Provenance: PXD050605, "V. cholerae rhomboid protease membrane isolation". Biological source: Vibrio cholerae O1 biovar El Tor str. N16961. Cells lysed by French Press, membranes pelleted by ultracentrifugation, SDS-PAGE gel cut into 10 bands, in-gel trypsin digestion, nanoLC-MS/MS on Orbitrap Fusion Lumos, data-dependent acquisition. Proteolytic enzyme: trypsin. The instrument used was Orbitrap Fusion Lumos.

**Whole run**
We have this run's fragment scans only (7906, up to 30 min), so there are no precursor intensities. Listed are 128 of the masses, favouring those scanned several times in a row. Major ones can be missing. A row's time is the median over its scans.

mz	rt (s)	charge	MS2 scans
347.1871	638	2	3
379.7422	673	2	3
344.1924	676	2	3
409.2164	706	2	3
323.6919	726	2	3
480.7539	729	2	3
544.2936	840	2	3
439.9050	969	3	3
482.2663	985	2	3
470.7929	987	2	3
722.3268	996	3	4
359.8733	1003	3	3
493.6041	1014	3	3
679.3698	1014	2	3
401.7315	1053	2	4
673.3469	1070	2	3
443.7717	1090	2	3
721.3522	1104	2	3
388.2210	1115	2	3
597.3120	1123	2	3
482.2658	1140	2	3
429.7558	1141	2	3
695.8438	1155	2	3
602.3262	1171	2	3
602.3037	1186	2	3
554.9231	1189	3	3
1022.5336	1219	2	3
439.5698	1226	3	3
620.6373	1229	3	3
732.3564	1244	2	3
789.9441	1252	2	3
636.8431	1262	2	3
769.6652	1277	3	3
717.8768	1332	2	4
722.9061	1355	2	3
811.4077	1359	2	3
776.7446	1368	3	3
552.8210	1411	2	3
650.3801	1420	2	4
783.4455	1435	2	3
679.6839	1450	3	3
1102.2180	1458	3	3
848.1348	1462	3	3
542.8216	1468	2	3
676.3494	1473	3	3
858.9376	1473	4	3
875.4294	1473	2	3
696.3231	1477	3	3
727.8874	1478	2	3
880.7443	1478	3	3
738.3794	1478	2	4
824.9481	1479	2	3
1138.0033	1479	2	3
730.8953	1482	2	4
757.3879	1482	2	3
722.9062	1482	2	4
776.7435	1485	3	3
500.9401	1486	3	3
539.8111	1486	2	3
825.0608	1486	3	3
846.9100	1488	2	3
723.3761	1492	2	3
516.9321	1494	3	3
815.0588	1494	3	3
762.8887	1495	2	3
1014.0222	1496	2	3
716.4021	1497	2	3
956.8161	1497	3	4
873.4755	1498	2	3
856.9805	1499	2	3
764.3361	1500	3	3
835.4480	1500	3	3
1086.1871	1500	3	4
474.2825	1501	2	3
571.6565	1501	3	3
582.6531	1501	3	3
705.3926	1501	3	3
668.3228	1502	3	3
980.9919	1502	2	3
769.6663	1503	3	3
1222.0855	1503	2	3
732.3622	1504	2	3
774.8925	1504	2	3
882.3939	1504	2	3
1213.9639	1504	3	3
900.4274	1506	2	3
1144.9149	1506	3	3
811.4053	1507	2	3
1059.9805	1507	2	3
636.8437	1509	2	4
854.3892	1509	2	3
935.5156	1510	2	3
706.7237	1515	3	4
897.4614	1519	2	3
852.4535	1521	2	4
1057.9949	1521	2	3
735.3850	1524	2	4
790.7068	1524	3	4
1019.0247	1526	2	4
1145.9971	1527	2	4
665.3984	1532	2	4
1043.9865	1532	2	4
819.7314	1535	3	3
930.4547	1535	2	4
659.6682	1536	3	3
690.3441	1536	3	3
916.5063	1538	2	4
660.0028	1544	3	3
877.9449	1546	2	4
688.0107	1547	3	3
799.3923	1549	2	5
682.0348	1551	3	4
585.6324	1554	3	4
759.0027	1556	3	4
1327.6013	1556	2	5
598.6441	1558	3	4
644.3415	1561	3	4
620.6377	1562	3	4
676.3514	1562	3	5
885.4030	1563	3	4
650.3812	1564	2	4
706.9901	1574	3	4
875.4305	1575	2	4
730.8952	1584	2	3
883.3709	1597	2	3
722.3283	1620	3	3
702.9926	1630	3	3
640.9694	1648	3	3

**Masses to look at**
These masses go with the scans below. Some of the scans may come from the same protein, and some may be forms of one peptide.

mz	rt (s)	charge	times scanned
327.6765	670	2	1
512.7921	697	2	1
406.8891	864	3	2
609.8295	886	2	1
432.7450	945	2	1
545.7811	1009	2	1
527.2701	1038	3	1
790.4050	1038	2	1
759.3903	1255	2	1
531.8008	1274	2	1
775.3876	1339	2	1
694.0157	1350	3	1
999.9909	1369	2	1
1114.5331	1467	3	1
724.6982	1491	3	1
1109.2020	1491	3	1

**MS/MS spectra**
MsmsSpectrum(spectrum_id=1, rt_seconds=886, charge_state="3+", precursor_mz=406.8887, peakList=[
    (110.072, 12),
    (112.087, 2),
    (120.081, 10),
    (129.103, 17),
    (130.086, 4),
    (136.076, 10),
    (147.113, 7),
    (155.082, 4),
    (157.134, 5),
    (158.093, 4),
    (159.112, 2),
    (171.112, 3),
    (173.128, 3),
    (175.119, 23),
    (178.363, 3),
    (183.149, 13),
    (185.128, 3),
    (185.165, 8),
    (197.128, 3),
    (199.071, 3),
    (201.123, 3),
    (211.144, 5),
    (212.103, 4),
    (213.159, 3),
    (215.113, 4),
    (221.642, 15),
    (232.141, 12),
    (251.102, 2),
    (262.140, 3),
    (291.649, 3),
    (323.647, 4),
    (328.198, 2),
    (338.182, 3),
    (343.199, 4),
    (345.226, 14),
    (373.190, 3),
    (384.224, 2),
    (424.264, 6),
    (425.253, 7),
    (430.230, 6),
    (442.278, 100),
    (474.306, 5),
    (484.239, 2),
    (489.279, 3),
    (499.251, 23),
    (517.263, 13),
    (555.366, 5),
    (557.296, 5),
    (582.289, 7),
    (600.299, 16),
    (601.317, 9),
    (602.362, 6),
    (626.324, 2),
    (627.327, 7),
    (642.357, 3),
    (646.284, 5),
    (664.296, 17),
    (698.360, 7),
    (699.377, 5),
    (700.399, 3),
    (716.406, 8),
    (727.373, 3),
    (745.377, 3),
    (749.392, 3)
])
Assigned peaks:
112.087  imm. R-NH3
158.093  y1-NH3
171.112  internal IG
175.119  y1
183.149  internal IP-CO
211.144  internal IP
215.113  y2-NH3
221.642  y4^2
232.141  y2
323.647  b6-H2O^2
328.198  y3-NH3
345.226  y3
424.264  y4-H2O
425.253  y4-NH3
430.230  b4
442.278  y4
499.251  b5-H2O
517.263  b5
555.366  y5
600.299  b6-CH4SO
646.284  b6-H2O
664.296  b6
Putative IDs: {"KSVDSM(ox)IPIGR": "99%"}
From: ATP synthase subunit alpha (atpA, Q9KNH3)

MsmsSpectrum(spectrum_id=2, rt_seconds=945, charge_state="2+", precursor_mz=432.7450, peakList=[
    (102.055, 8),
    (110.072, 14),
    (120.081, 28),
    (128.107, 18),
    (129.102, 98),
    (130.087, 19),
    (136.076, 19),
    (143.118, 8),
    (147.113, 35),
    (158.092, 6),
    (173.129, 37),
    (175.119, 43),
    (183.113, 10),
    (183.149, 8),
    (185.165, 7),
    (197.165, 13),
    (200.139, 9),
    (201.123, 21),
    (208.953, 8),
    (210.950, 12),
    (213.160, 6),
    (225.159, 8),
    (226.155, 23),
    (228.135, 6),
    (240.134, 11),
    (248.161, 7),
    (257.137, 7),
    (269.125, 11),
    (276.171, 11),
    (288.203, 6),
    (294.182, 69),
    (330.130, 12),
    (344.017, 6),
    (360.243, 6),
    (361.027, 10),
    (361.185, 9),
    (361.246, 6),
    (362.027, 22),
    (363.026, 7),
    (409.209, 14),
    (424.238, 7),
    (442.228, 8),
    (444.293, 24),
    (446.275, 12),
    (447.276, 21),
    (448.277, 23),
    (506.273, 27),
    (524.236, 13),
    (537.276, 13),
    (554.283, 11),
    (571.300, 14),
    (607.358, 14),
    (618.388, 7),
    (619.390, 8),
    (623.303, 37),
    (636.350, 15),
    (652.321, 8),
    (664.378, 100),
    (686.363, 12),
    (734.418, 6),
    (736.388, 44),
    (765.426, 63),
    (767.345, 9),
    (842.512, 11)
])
Assigned peaks:
120.081  imm. F
129.102  y1-H2O
130.087  y1-NH3
147.113  y1
225.159  b2-NH3
276.171  y2-H2O
294.182  y2
330.130  internal VDD
409.209  y3
524.236  y4
554.283  b5-NH3
623.303  y5
736.388  y6
Putative IDs: {"KLVDDFK": "99%"}
From: ATP synthase subunit alpha (atpA, Q9KNH3)

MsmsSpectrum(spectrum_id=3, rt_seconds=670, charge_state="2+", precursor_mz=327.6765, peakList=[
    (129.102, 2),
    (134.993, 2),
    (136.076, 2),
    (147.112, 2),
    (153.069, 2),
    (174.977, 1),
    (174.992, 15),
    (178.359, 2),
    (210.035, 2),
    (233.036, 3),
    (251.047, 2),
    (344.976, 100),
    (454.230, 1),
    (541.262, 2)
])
Assigned peaks: -
Putative IDs: not identified

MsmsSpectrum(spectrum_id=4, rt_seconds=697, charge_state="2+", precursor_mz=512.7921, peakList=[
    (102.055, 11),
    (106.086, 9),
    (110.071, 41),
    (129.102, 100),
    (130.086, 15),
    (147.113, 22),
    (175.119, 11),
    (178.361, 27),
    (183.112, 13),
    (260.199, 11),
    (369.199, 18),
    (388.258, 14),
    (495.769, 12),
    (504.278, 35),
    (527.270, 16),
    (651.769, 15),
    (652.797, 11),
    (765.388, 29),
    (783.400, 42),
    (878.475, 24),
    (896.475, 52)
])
Assigned peaks:
102.055  imm. E
110.071  imm. H
129.102  y1-H2O
130.086  y1-NH3
147.113  y1
260.199  y2
388.258  y4
504.278  prec-NH3^2
765.388  b7
783.400  y7
878.475  b8
896.475  y8
Putative IDs: {"KLEEHGALK": "99%"}
From: ATP synthase subunit alpha (atpA, Q9KNH3)

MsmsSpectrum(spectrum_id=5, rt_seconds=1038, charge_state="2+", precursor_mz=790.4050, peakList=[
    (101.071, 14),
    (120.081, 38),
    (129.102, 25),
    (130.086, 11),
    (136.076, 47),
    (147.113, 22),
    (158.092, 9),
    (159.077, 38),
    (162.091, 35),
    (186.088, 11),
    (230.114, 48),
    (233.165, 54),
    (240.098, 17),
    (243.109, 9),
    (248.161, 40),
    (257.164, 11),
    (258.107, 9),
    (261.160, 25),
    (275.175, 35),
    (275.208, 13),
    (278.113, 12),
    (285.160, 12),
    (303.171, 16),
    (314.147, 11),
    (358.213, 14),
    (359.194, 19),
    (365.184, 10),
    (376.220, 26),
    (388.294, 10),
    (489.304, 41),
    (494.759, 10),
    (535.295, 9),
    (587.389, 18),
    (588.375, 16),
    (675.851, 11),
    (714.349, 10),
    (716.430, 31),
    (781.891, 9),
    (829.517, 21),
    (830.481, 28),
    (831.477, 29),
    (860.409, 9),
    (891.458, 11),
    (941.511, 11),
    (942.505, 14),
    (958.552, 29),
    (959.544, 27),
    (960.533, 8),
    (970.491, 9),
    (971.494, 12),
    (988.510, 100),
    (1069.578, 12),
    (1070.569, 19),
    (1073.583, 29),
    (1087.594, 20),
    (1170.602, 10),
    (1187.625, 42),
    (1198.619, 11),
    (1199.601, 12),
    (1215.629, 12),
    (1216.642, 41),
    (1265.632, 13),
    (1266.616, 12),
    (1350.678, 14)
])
Assigned peaks:
101.071  imm. Q
129.102  y1-H2O
130.086  y1-NH3
136.076  imm. Y
147.113  y1
159.077  b2
230.114  b3
275.208  y2
388.294  y3
587.389  y5
675.851  y11^2
716.430  y6
781.891  prec-NH3^2
829.517  y7
958.552  y8
1073.583  y9
1170.602  y10-NH3
1187.625  y10
1350.678  y11
Putative IDs: {"TGAYNDEIEAQLKK": "99%"}
From: ATP synthase subunit alpha (atpA, Q9KNH3)

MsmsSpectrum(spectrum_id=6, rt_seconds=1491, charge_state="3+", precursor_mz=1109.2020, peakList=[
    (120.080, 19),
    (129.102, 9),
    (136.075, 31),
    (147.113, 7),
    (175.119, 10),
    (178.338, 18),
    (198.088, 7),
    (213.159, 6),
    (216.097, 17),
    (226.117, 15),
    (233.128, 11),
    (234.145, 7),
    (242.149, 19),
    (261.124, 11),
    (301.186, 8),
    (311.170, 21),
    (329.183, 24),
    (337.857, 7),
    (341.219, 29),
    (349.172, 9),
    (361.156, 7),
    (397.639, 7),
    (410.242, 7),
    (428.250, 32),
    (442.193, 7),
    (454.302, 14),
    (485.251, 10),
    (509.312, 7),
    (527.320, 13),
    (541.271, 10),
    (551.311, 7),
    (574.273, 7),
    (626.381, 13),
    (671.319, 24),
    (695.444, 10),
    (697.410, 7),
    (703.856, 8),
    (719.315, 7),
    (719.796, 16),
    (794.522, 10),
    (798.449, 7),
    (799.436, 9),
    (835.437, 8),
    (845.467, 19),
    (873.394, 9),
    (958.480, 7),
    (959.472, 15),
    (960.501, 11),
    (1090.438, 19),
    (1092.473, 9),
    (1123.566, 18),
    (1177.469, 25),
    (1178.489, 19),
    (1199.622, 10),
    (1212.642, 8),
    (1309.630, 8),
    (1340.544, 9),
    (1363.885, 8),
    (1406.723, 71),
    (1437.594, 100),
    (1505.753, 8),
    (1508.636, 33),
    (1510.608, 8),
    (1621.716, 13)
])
Assigned peaks:
120.080  imm. F
136.075  imm. Y
175.119  y1
198.088  b2-H2O
213.159  internal IV
216.097  b2
233.128  internal PY-CO
242.149  internal LQ
261.124  internal PY
301.186  a3
311.170  b3-H2O
329.183  b3
410.242  b4-H2O
428.250  b4
485.251  y3
509.312  b5-H2O
527.320  b5
626.381  b6
671.319  y5
873.394  y7
1090.438  y9
1177.469  y10
1340.544  y11
1437.594  y12
1508.636  y13
1621.716  y14
Putative IDs: {"NTIVVVASASESAALQYLAPYSGC(cam)AMGEYFR": "99%"}
From: ATP synthase subunit alpha (atpA, Q9KNH3)

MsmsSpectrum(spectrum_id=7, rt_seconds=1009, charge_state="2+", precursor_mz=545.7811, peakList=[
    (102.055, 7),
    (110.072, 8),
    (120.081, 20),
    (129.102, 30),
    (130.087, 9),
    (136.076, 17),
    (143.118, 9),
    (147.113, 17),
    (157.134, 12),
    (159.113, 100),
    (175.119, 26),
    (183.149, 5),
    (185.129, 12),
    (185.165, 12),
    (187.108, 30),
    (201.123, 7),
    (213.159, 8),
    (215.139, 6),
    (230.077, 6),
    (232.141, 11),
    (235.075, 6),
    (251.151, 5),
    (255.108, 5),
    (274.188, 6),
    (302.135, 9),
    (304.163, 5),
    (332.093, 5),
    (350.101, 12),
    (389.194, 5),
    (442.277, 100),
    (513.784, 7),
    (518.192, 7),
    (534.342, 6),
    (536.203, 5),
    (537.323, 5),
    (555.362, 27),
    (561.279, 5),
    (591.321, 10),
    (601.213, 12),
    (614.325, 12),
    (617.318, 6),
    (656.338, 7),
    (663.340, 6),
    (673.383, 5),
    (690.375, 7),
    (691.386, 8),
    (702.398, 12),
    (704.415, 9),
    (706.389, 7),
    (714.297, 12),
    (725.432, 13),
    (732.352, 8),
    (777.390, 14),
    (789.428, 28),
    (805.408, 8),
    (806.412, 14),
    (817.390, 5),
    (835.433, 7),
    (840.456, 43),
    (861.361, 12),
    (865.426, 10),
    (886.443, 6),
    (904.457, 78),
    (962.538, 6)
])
Relative to scan 1, the neutral mass is about 128.10 Da lighter. Recurring here: that scan's y1, y2, y4 and y5. Moved by the same mass: that scan's b4 to 302.135 (b3 here), b6 to 536.203 (b5 here).
Assigned peaks:
159.113  a2
175.119  y1
187.108  b2
232.141  y2
235.075  internal SM(ox)
302.135  b3
332.093  internal DSM(ox)-H2O
350.101  internal DSM(ox)
442.277  y4
513.784  prec-CH4SO^2
518.192  b5-H2O
536.203  b5
555.362  y5
702.398  y6
725.432  y7-CH4SO
789.428  y7
840.456  y8-CH4SO
886.443  y8-H2O
904.457  y8
Putative IDs: {"SVDSM(ox)IPIGR": "99%"}
From: ATP synthase subunit alpha (atpA, Q9KNH3)

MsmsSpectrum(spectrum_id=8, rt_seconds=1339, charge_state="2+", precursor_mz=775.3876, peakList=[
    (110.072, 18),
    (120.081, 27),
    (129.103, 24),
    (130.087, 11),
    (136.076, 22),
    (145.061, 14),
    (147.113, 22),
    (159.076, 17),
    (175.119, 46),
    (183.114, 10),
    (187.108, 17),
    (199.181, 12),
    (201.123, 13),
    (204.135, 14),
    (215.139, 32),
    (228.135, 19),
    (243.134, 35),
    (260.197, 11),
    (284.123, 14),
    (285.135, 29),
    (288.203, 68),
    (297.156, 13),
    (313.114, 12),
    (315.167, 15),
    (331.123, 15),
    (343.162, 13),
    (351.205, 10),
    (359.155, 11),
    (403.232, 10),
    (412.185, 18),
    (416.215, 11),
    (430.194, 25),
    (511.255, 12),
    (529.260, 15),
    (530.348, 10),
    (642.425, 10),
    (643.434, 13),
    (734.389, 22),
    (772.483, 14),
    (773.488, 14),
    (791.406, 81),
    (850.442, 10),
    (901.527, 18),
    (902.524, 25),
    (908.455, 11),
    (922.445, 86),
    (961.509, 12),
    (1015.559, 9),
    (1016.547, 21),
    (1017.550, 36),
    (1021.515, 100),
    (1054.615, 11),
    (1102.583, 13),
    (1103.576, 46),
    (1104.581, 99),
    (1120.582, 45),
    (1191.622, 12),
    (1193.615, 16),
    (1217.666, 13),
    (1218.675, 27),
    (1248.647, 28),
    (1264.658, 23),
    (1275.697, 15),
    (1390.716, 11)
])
Assigned peaks:
136.076  imm. Y
175.119  y1
187.108  internal SV
228.135  internal VGA
284.123  b3-H2O
288.203  y2
315.167  internal SVGA
359.155  b4
403.232  y3
412.185  b5-H2O
430.194  b5
511.255  y9^2
529.260  b6
734.389  y6
791.406  y7
922.445  y8
1021.515  y9
1102.583  y10-H2O
1120.582  y10
1191.622  y11
1248.647  y12
Putative IDs: {"DSVGAVVMGPYADLR": "99%"}
From: ATP synthase subunit alpha (atpA, Q9KNH3)

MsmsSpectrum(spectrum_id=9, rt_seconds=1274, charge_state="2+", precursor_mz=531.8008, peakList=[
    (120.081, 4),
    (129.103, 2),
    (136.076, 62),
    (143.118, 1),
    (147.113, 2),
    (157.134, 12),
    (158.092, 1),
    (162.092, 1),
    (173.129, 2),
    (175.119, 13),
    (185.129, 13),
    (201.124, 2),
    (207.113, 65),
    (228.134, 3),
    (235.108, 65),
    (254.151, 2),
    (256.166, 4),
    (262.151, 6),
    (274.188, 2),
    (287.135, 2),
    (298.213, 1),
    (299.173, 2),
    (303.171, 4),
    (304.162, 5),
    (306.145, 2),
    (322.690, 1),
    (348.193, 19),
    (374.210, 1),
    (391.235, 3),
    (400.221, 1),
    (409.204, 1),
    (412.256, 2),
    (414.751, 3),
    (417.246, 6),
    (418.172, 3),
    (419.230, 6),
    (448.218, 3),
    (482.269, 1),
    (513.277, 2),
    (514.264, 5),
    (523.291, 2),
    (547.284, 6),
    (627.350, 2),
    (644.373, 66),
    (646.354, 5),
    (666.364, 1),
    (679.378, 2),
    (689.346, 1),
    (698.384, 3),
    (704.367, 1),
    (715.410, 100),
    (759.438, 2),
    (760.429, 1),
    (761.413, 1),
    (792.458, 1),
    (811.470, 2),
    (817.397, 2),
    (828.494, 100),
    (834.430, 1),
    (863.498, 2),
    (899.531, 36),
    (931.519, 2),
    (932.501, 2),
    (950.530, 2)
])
Assigned peaks:
136.076  imm. Y
157.134  internal AL-CO
158.092  y1-NH3
175.119  y1
185.129  internal AL
207.113  a2
228.134  internal LN
235.108  b2
256.166  internal ALA
287.135  y2-NH3
298.213  internal LAL
299.173  internal ALN
304.162  y2
322.690  y5^2
348.193  b3
391.235  a4
400.221  y3-NH3
412.256  internal LALN
414.751  y7^2
417.246  y3
419.230  b4
513.277  y4-H2O
514.264  y4-NH3
523.291  prec-NH3^2
627.350  y5-NH3
644.373  y5
646.354  b6
698.384  y6-NH3
715.410  y6
759.438  b7
811.470  y7-NH3
828.494  y7
899.531  y8
Putative IDs: {"YALALNLER": "99%"}
From: ATP synthase subunit alpha (atpA, Q9KNH3)

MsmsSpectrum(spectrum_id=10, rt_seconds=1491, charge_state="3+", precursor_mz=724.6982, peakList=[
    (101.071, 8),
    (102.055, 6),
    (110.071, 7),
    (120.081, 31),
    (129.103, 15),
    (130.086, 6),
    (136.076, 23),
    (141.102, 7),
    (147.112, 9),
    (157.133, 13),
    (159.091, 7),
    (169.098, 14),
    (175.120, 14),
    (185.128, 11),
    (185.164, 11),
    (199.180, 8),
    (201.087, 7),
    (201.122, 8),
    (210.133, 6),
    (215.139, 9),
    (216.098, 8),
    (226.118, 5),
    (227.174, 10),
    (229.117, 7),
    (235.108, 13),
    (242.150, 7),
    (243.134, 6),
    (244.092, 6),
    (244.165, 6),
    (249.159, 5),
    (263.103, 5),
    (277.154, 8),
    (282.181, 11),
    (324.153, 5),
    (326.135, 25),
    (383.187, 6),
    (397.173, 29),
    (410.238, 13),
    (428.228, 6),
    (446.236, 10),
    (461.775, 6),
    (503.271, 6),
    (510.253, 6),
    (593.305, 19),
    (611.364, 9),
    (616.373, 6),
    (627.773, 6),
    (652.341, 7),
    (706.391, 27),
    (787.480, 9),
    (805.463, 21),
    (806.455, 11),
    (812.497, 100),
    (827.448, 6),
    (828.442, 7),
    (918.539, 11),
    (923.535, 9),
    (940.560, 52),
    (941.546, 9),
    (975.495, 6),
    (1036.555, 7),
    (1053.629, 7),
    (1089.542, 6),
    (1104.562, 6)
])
Assigned peaks:
101.071  a1
102.055  imm. E
120.081  imm. F
136.076  imm. Y
175.120  y1
428.228  y4-H2O
446.236  y4
593.305  y5
706.391  y6
805.463  y7
918.539  y8
Putative IDs: {"QYAPM(ox)SVFDQALVIFAAER": "90%"}
From: ATP synthase subunit alpha (atpA, Q9KNH3)

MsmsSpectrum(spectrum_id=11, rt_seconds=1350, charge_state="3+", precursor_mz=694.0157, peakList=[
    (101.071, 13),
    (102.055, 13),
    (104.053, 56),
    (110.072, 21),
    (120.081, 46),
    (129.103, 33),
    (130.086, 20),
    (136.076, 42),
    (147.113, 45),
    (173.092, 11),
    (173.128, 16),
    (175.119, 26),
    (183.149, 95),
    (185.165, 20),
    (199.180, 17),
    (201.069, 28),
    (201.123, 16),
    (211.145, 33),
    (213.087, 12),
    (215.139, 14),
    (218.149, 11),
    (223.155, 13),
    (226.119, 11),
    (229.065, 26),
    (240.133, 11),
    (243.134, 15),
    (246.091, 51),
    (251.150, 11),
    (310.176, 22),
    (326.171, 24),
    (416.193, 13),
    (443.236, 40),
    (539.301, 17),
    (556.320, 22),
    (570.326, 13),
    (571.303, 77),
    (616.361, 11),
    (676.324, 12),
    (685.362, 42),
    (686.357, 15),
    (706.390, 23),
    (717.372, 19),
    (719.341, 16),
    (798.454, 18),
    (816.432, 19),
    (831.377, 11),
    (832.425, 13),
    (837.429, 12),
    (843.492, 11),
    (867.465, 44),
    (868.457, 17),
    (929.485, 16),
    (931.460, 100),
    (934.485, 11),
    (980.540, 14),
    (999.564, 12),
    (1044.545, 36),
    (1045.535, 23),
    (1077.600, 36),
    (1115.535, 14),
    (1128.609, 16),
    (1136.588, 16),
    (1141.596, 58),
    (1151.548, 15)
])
Assigned peaks:
101.071  imm. Q
102.055  imm. E
104.053  imm. M
110.072  imm. H
175.119  y1
223.155  a2
251.150  b2
416.193  internal VMQG
443.236  y4
539.301  y5-NH3
556.320  y5
685.362  y6
706.390  b7
798.454  y7
837.429  b8
929.485  y8
1151.548  b11
Putative IDs: {"IHGLADVMQGEMIELPGNR": "99%"}
From: ATP synthase subunit alpha (atpA, Q9KNH3)
Further peaks fit a co-eluting peptide: MNPIDVM(ox)FLYK [z=2] - y1 147.113, b2 246.091, y2 310.176, y4 570.326, y6 816.432, y7 931.460, y8 1044.545, y9 1141.596

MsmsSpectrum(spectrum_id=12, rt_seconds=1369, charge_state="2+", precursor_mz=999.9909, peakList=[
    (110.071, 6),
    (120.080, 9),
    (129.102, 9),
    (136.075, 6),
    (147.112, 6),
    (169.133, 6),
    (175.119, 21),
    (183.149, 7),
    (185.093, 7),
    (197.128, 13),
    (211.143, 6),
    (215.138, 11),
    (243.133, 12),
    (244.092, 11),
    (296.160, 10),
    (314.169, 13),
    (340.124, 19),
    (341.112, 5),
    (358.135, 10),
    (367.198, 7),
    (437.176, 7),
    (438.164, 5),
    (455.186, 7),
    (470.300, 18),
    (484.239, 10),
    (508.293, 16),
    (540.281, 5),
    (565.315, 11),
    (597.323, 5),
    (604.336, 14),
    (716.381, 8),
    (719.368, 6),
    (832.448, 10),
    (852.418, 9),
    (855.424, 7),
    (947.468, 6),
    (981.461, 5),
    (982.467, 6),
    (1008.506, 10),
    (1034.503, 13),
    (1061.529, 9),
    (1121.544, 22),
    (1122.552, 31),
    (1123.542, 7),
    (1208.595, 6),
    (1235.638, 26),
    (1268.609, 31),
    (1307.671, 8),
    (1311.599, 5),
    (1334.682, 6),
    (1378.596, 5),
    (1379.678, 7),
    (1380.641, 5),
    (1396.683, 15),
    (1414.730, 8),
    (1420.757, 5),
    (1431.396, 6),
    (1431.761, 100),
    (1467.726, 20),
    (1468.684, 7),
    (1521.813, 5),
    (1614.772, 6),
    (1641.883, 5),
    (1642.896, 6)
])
Assigned peaks:
120.080  imm. F
175.119  y1
215.138  a2
243.133  b2
296.160  b3-H2O
314.169  b3
367.198  b4-H2O
604.336  y5
719.368  y6
832.448  y7
947.468  y8
1034.503  y9
1121.544  y10
1268.609  y11
1378.596  b13-NH3
1396.683  y12
1467.726  y13
1614.772  y14
Putative IDs: {"ELAAFAQFSSDLDEATKR": "99%"}
From: ATP synthase subunit alpha (atpA, Q9KNH3)

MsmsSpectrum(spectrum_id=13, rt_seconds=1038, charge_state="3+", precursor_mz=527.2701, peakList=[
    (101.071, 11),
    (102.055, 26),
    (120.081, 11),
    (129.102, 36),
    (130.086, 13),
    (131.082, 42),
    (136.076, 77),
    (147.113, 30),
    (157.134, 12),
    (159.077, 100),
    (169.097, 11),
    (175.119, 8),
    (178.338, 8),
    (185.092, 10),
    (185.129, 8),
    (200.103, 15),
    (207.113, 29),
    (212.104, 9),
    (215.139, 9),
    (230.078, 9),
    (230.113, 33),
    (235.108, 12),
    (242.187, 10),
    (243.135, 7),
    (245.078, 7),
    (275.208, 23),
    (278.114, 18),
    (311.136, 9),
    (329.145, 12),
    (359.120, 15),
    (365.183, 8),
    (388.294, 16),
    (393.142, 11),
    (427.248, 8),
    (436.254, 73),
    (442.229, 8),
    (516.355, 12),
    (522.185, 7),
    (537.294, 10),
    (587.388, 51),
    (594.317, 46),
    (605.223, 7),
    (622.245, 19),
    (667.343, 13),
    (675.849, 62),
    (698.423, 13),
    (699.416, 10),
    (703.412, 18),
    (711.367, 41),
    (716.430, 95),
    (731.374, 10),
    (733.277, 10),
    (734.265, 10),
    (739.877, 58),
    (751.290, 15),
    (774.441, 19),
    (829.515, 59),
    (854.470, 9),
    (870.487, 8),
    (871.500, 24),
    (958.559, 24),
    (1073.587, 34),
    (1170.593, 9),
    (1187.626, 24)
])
The same neutral mass as scan 5, in a different charge state and at about the same time. Recurring here: that scan's y3, y5, y6, y7, y8, y9, y10 and y11^2.
Assigned peaks:
101.071  imm. Q
102.055  imm. E
129.102  y1-H2O
130.086  y1-NH3
131.082  a2
136.076  imm. Y
147.113  y1
159.077  b2
200.103  internal AQ
207.113  internal AY-CO
212.104  b3-H2O
215.139  internal EI-CO
230.078  internal ND
230.113  b3
235.108  internal AY
242.187  internal LK
243.135  internal EI
245.078  internal DE
275.208  y2
278.114  internal YN
311.136  internal EAQ-H2O
329.145  internal EAQ
359.120  internal NDE
388.294  y3
393.142  internal YND
442.229  internal IEAQ
516.355  y4
522.185  internal YNDE
537.294  y9^2
587.388  y5
594.317  y10^2
605.223  b6-NH3
622.245  b6
675.849  y11^2
698.423  y6-H2O
711.367  y12^2
716.430  y6
733.277  b7-H2O
734.265  b7-NH3
739.877  y13^2
751.290  b7
829.515  y7
958.559  y8
1073.587  y9
1170.593  y10-NH3
1187.626  y10
Putative IDs: {"TGAYNDEIEAQLKK": "99%"}
From: ATP synthase subunit alpha (atpA, Q9KNH3)

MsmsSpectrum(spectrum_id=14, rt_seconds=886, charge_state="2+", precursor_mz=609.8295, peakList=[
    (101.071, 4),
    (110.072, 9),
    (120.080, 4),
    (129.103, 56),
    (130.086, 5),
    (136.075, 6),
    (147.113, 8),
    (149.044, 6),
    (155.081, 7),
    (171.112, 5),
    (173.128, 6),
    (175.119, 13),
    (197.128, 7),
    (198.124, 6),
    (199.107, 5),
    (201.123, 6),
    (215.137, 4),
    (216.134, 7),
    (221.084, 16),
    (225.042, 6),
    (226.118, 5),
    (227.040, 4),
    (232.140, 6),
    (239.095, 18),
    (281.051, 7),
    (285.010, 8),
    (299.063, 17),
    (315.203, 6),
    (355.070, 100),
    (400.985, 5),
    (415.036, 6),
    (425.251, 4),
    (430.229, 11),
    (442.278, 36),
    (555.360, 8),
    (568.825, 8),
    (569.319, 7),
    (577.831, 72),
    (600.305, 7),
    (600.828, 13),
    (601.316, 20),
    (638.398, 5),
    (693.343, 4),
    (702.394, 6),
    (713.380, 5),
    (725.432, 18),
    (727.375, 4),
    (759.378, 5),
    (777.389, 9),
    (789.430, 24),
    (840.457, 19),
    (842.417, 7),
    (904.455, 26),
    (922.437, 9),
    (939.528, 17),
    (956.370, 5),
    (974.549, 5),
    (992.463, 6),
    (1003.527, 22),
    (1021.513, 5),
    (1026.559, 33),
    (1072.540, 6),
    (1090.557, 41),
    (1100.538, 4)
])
Same neutral mass as scan 1, at another charge and at about the same time. Recurring here: that scan's b4, y1, y2, y4 and y5.
Assigned peaks:
175.119  y1
198.124  b2-H2O
199.107  b2-NH3
216.134  b2
232.140  y2
315.203  b3
425.251  y4-NH3
430.229  b4
442.278  y4
555.360  y5
577.831  prec-CH4SO^2
600.828  prec-H2O^2
601.316  prec-NH3^2
638.398  y6-CH4SO
702.394  y6
713.380  b7-CH4SO
725.432  y7-CH4SO
759.378  b7-H2O
777.389  b7
789.430  y7
840.457  y8-CH4SO
904.455  y8
939.528  y9-CH4SO
1003.527  y9
1026.559  y10-CH4SO
1072.540  y10-H2O
1090.557  y10
Putative IDs: {"KSVDSM(ox)IPIGR": "99%"}
From: ATP synthase subunit alpha (atpA, Q9KNH3)

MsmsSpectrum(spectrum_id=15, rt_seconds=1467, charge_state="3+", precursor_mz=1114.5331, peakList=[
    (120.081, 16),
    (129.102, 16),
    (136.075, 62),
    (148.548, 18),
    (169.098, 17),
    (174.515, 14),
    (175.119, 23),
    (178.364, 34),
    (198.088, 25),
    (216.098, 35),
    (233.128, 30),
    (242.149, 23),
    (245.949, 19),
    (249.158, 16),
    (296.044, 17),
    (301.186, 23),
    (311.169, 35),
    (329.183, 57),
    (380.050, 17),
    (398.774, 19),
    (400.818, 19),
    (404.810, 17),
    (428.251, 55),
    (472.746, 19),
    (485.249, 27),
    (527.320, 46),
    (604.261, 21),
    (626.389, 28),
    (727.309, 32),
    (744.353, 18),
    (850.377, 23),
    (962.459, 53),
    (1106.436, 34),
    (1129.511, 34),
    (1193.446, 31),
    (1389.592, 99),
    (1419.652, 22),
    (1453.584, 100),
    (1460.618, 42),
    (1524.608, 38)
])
Compared with scan 6, this peptide measures about 15.99 Da heavier. Recurring here: that scan's b2, b3, b4, b5, b6, y1 and y3. Moved by the same mass: that scan's y9 to 1106.436, y12 to 1453.584, y13 to 1524.608.
Assigned peaks:
120.081  imm. F
136.075  imm. Y
169.098  internal AP
175.119  y1
198.088  b2-H2O
216.098  b2
242.149  internal LQ
301.186  a3
311.169  b3-H2O
329.183  b3
428.251  b4
485.249  y3
527.320  b5
626.389  b6
727.309  y12^2
1106.436  y9
1389.592  y12-CH4SO
1453.584  y12
1460.618  y13-CH4SO
1524.608  y13
Putative IDs: {"NTIVVVASASESAALQYLAPYSGC(cam)AM(ox)GEYFR": "90%"}
From: ATP synthase subunit alpha (atpA, Q9KNH3)

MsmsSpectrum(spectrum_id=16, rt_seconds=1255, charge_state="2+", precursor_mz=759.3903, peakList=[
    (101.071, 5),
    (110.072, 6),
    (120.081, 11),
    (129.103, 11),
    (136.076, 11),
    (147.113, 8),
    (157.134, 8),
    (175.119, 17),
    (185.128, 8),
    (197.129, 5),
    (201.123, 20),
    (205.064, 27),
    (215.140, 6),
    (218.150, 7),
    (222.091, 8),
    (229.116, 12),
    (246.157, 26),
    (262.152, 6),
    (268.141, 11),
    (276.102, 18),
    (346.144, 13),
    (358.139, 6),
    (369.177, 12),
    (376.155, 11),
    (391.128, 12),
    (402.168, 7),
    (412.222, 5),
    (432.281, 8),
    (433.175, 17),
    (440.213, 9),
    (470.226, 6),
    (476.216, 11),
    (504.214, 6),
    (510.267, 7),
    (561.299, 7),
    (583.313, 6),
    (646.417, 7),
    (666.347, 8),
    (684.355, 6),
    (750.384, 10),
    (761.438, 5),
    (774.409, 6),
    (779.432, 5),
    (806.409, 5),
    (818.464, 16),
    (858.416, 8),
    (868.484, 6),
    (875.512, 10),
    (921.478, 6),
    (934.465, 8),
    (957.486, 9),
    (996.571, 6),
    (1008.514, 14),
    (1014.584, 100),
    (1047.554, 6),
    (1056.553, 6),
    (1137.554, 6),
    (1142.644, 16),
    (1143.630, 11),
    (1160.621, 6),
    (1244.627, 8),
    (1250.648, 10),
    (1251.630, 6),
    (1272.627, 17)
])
Assigned peaks:
101.071  imm. Q
120.081  imm. F
175.119  y1
246.157  y2
268.141  b2
510.267  b4
561.299  y5
750.384  prec-H2O^2
774.409  y7
858.416  b7
921.478  y8
957.486  b8
1008.514  y9
1056.553  b9
1137.554  y10
1244.627  a11
1250.648  y11
1272.627  b11
Putative IDs: {"(pyro)-QRIESFNVVSEAR": "99%"}
From: ATP synthase subunit alpha (atpA, Q9KNH3)
Further peaks fit a co-eluting peptide: DIM(ox)GAPVGDTLTLAK [z=2] - y1 147.113, y2 218.150, b2 229.116, b3 376.155, y4 432.281, b4 433.175, b5 504.214, y6 646.417, y7 761.438, y8 818.464, y10 1014.584, y12 1142.644

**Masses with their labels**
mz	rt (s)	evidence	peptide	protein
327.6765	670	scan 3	unassigned	-
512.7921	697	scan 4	KLEEHGALK	atpA
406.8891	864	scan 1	KSVDSM(ox)IPIGR	atpA
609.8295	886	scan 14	KSVDSM(ox)IPIGR	atpA
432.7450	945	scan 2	KLVDDFK	atpA
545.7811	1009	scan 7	SVDSM(ox)IPIGR	atpA
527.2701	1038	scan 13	TGAYNDEIEAQLKK	atpA
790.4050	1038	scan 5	TGAYNDEIEAQLKK	atpA
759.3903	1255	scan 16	(pyro)-QRIESFNVVSEAR	atpA
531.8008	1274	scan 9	YALALNLER	atpA
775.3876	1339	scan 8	DSVGAVVMGPYADLR	atpA
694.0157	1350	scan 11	IHGLADVMQGEMIELPGNR	atpA
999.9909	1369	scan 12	ELAAFAQFSSDLDEATKR	atpA
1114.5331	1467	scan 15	NTIVVVASASESAALQYLAPYSGC(cam)AM(ox)GEYFR	atpA
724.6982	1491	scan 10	QYAPM(ox)SVFDQALVIFAAER	atpA
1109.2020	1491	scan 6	NTIVVVASASESAALQYLAPYSGC(cam)AMGEYFR	atpA

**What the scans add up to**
- Scans 1, 2, 4, 5, 6, 7, 8, 9, 10, 11, 12, 13, 14, 15 and 16: 12 peptides of ATP synthase subunit alpha (atpA, Q9KNH3). These scans cover residues 14-26, 41-83, 151-161, 211-250, 402-419, 435-453 and 489-508 of its 513 residues.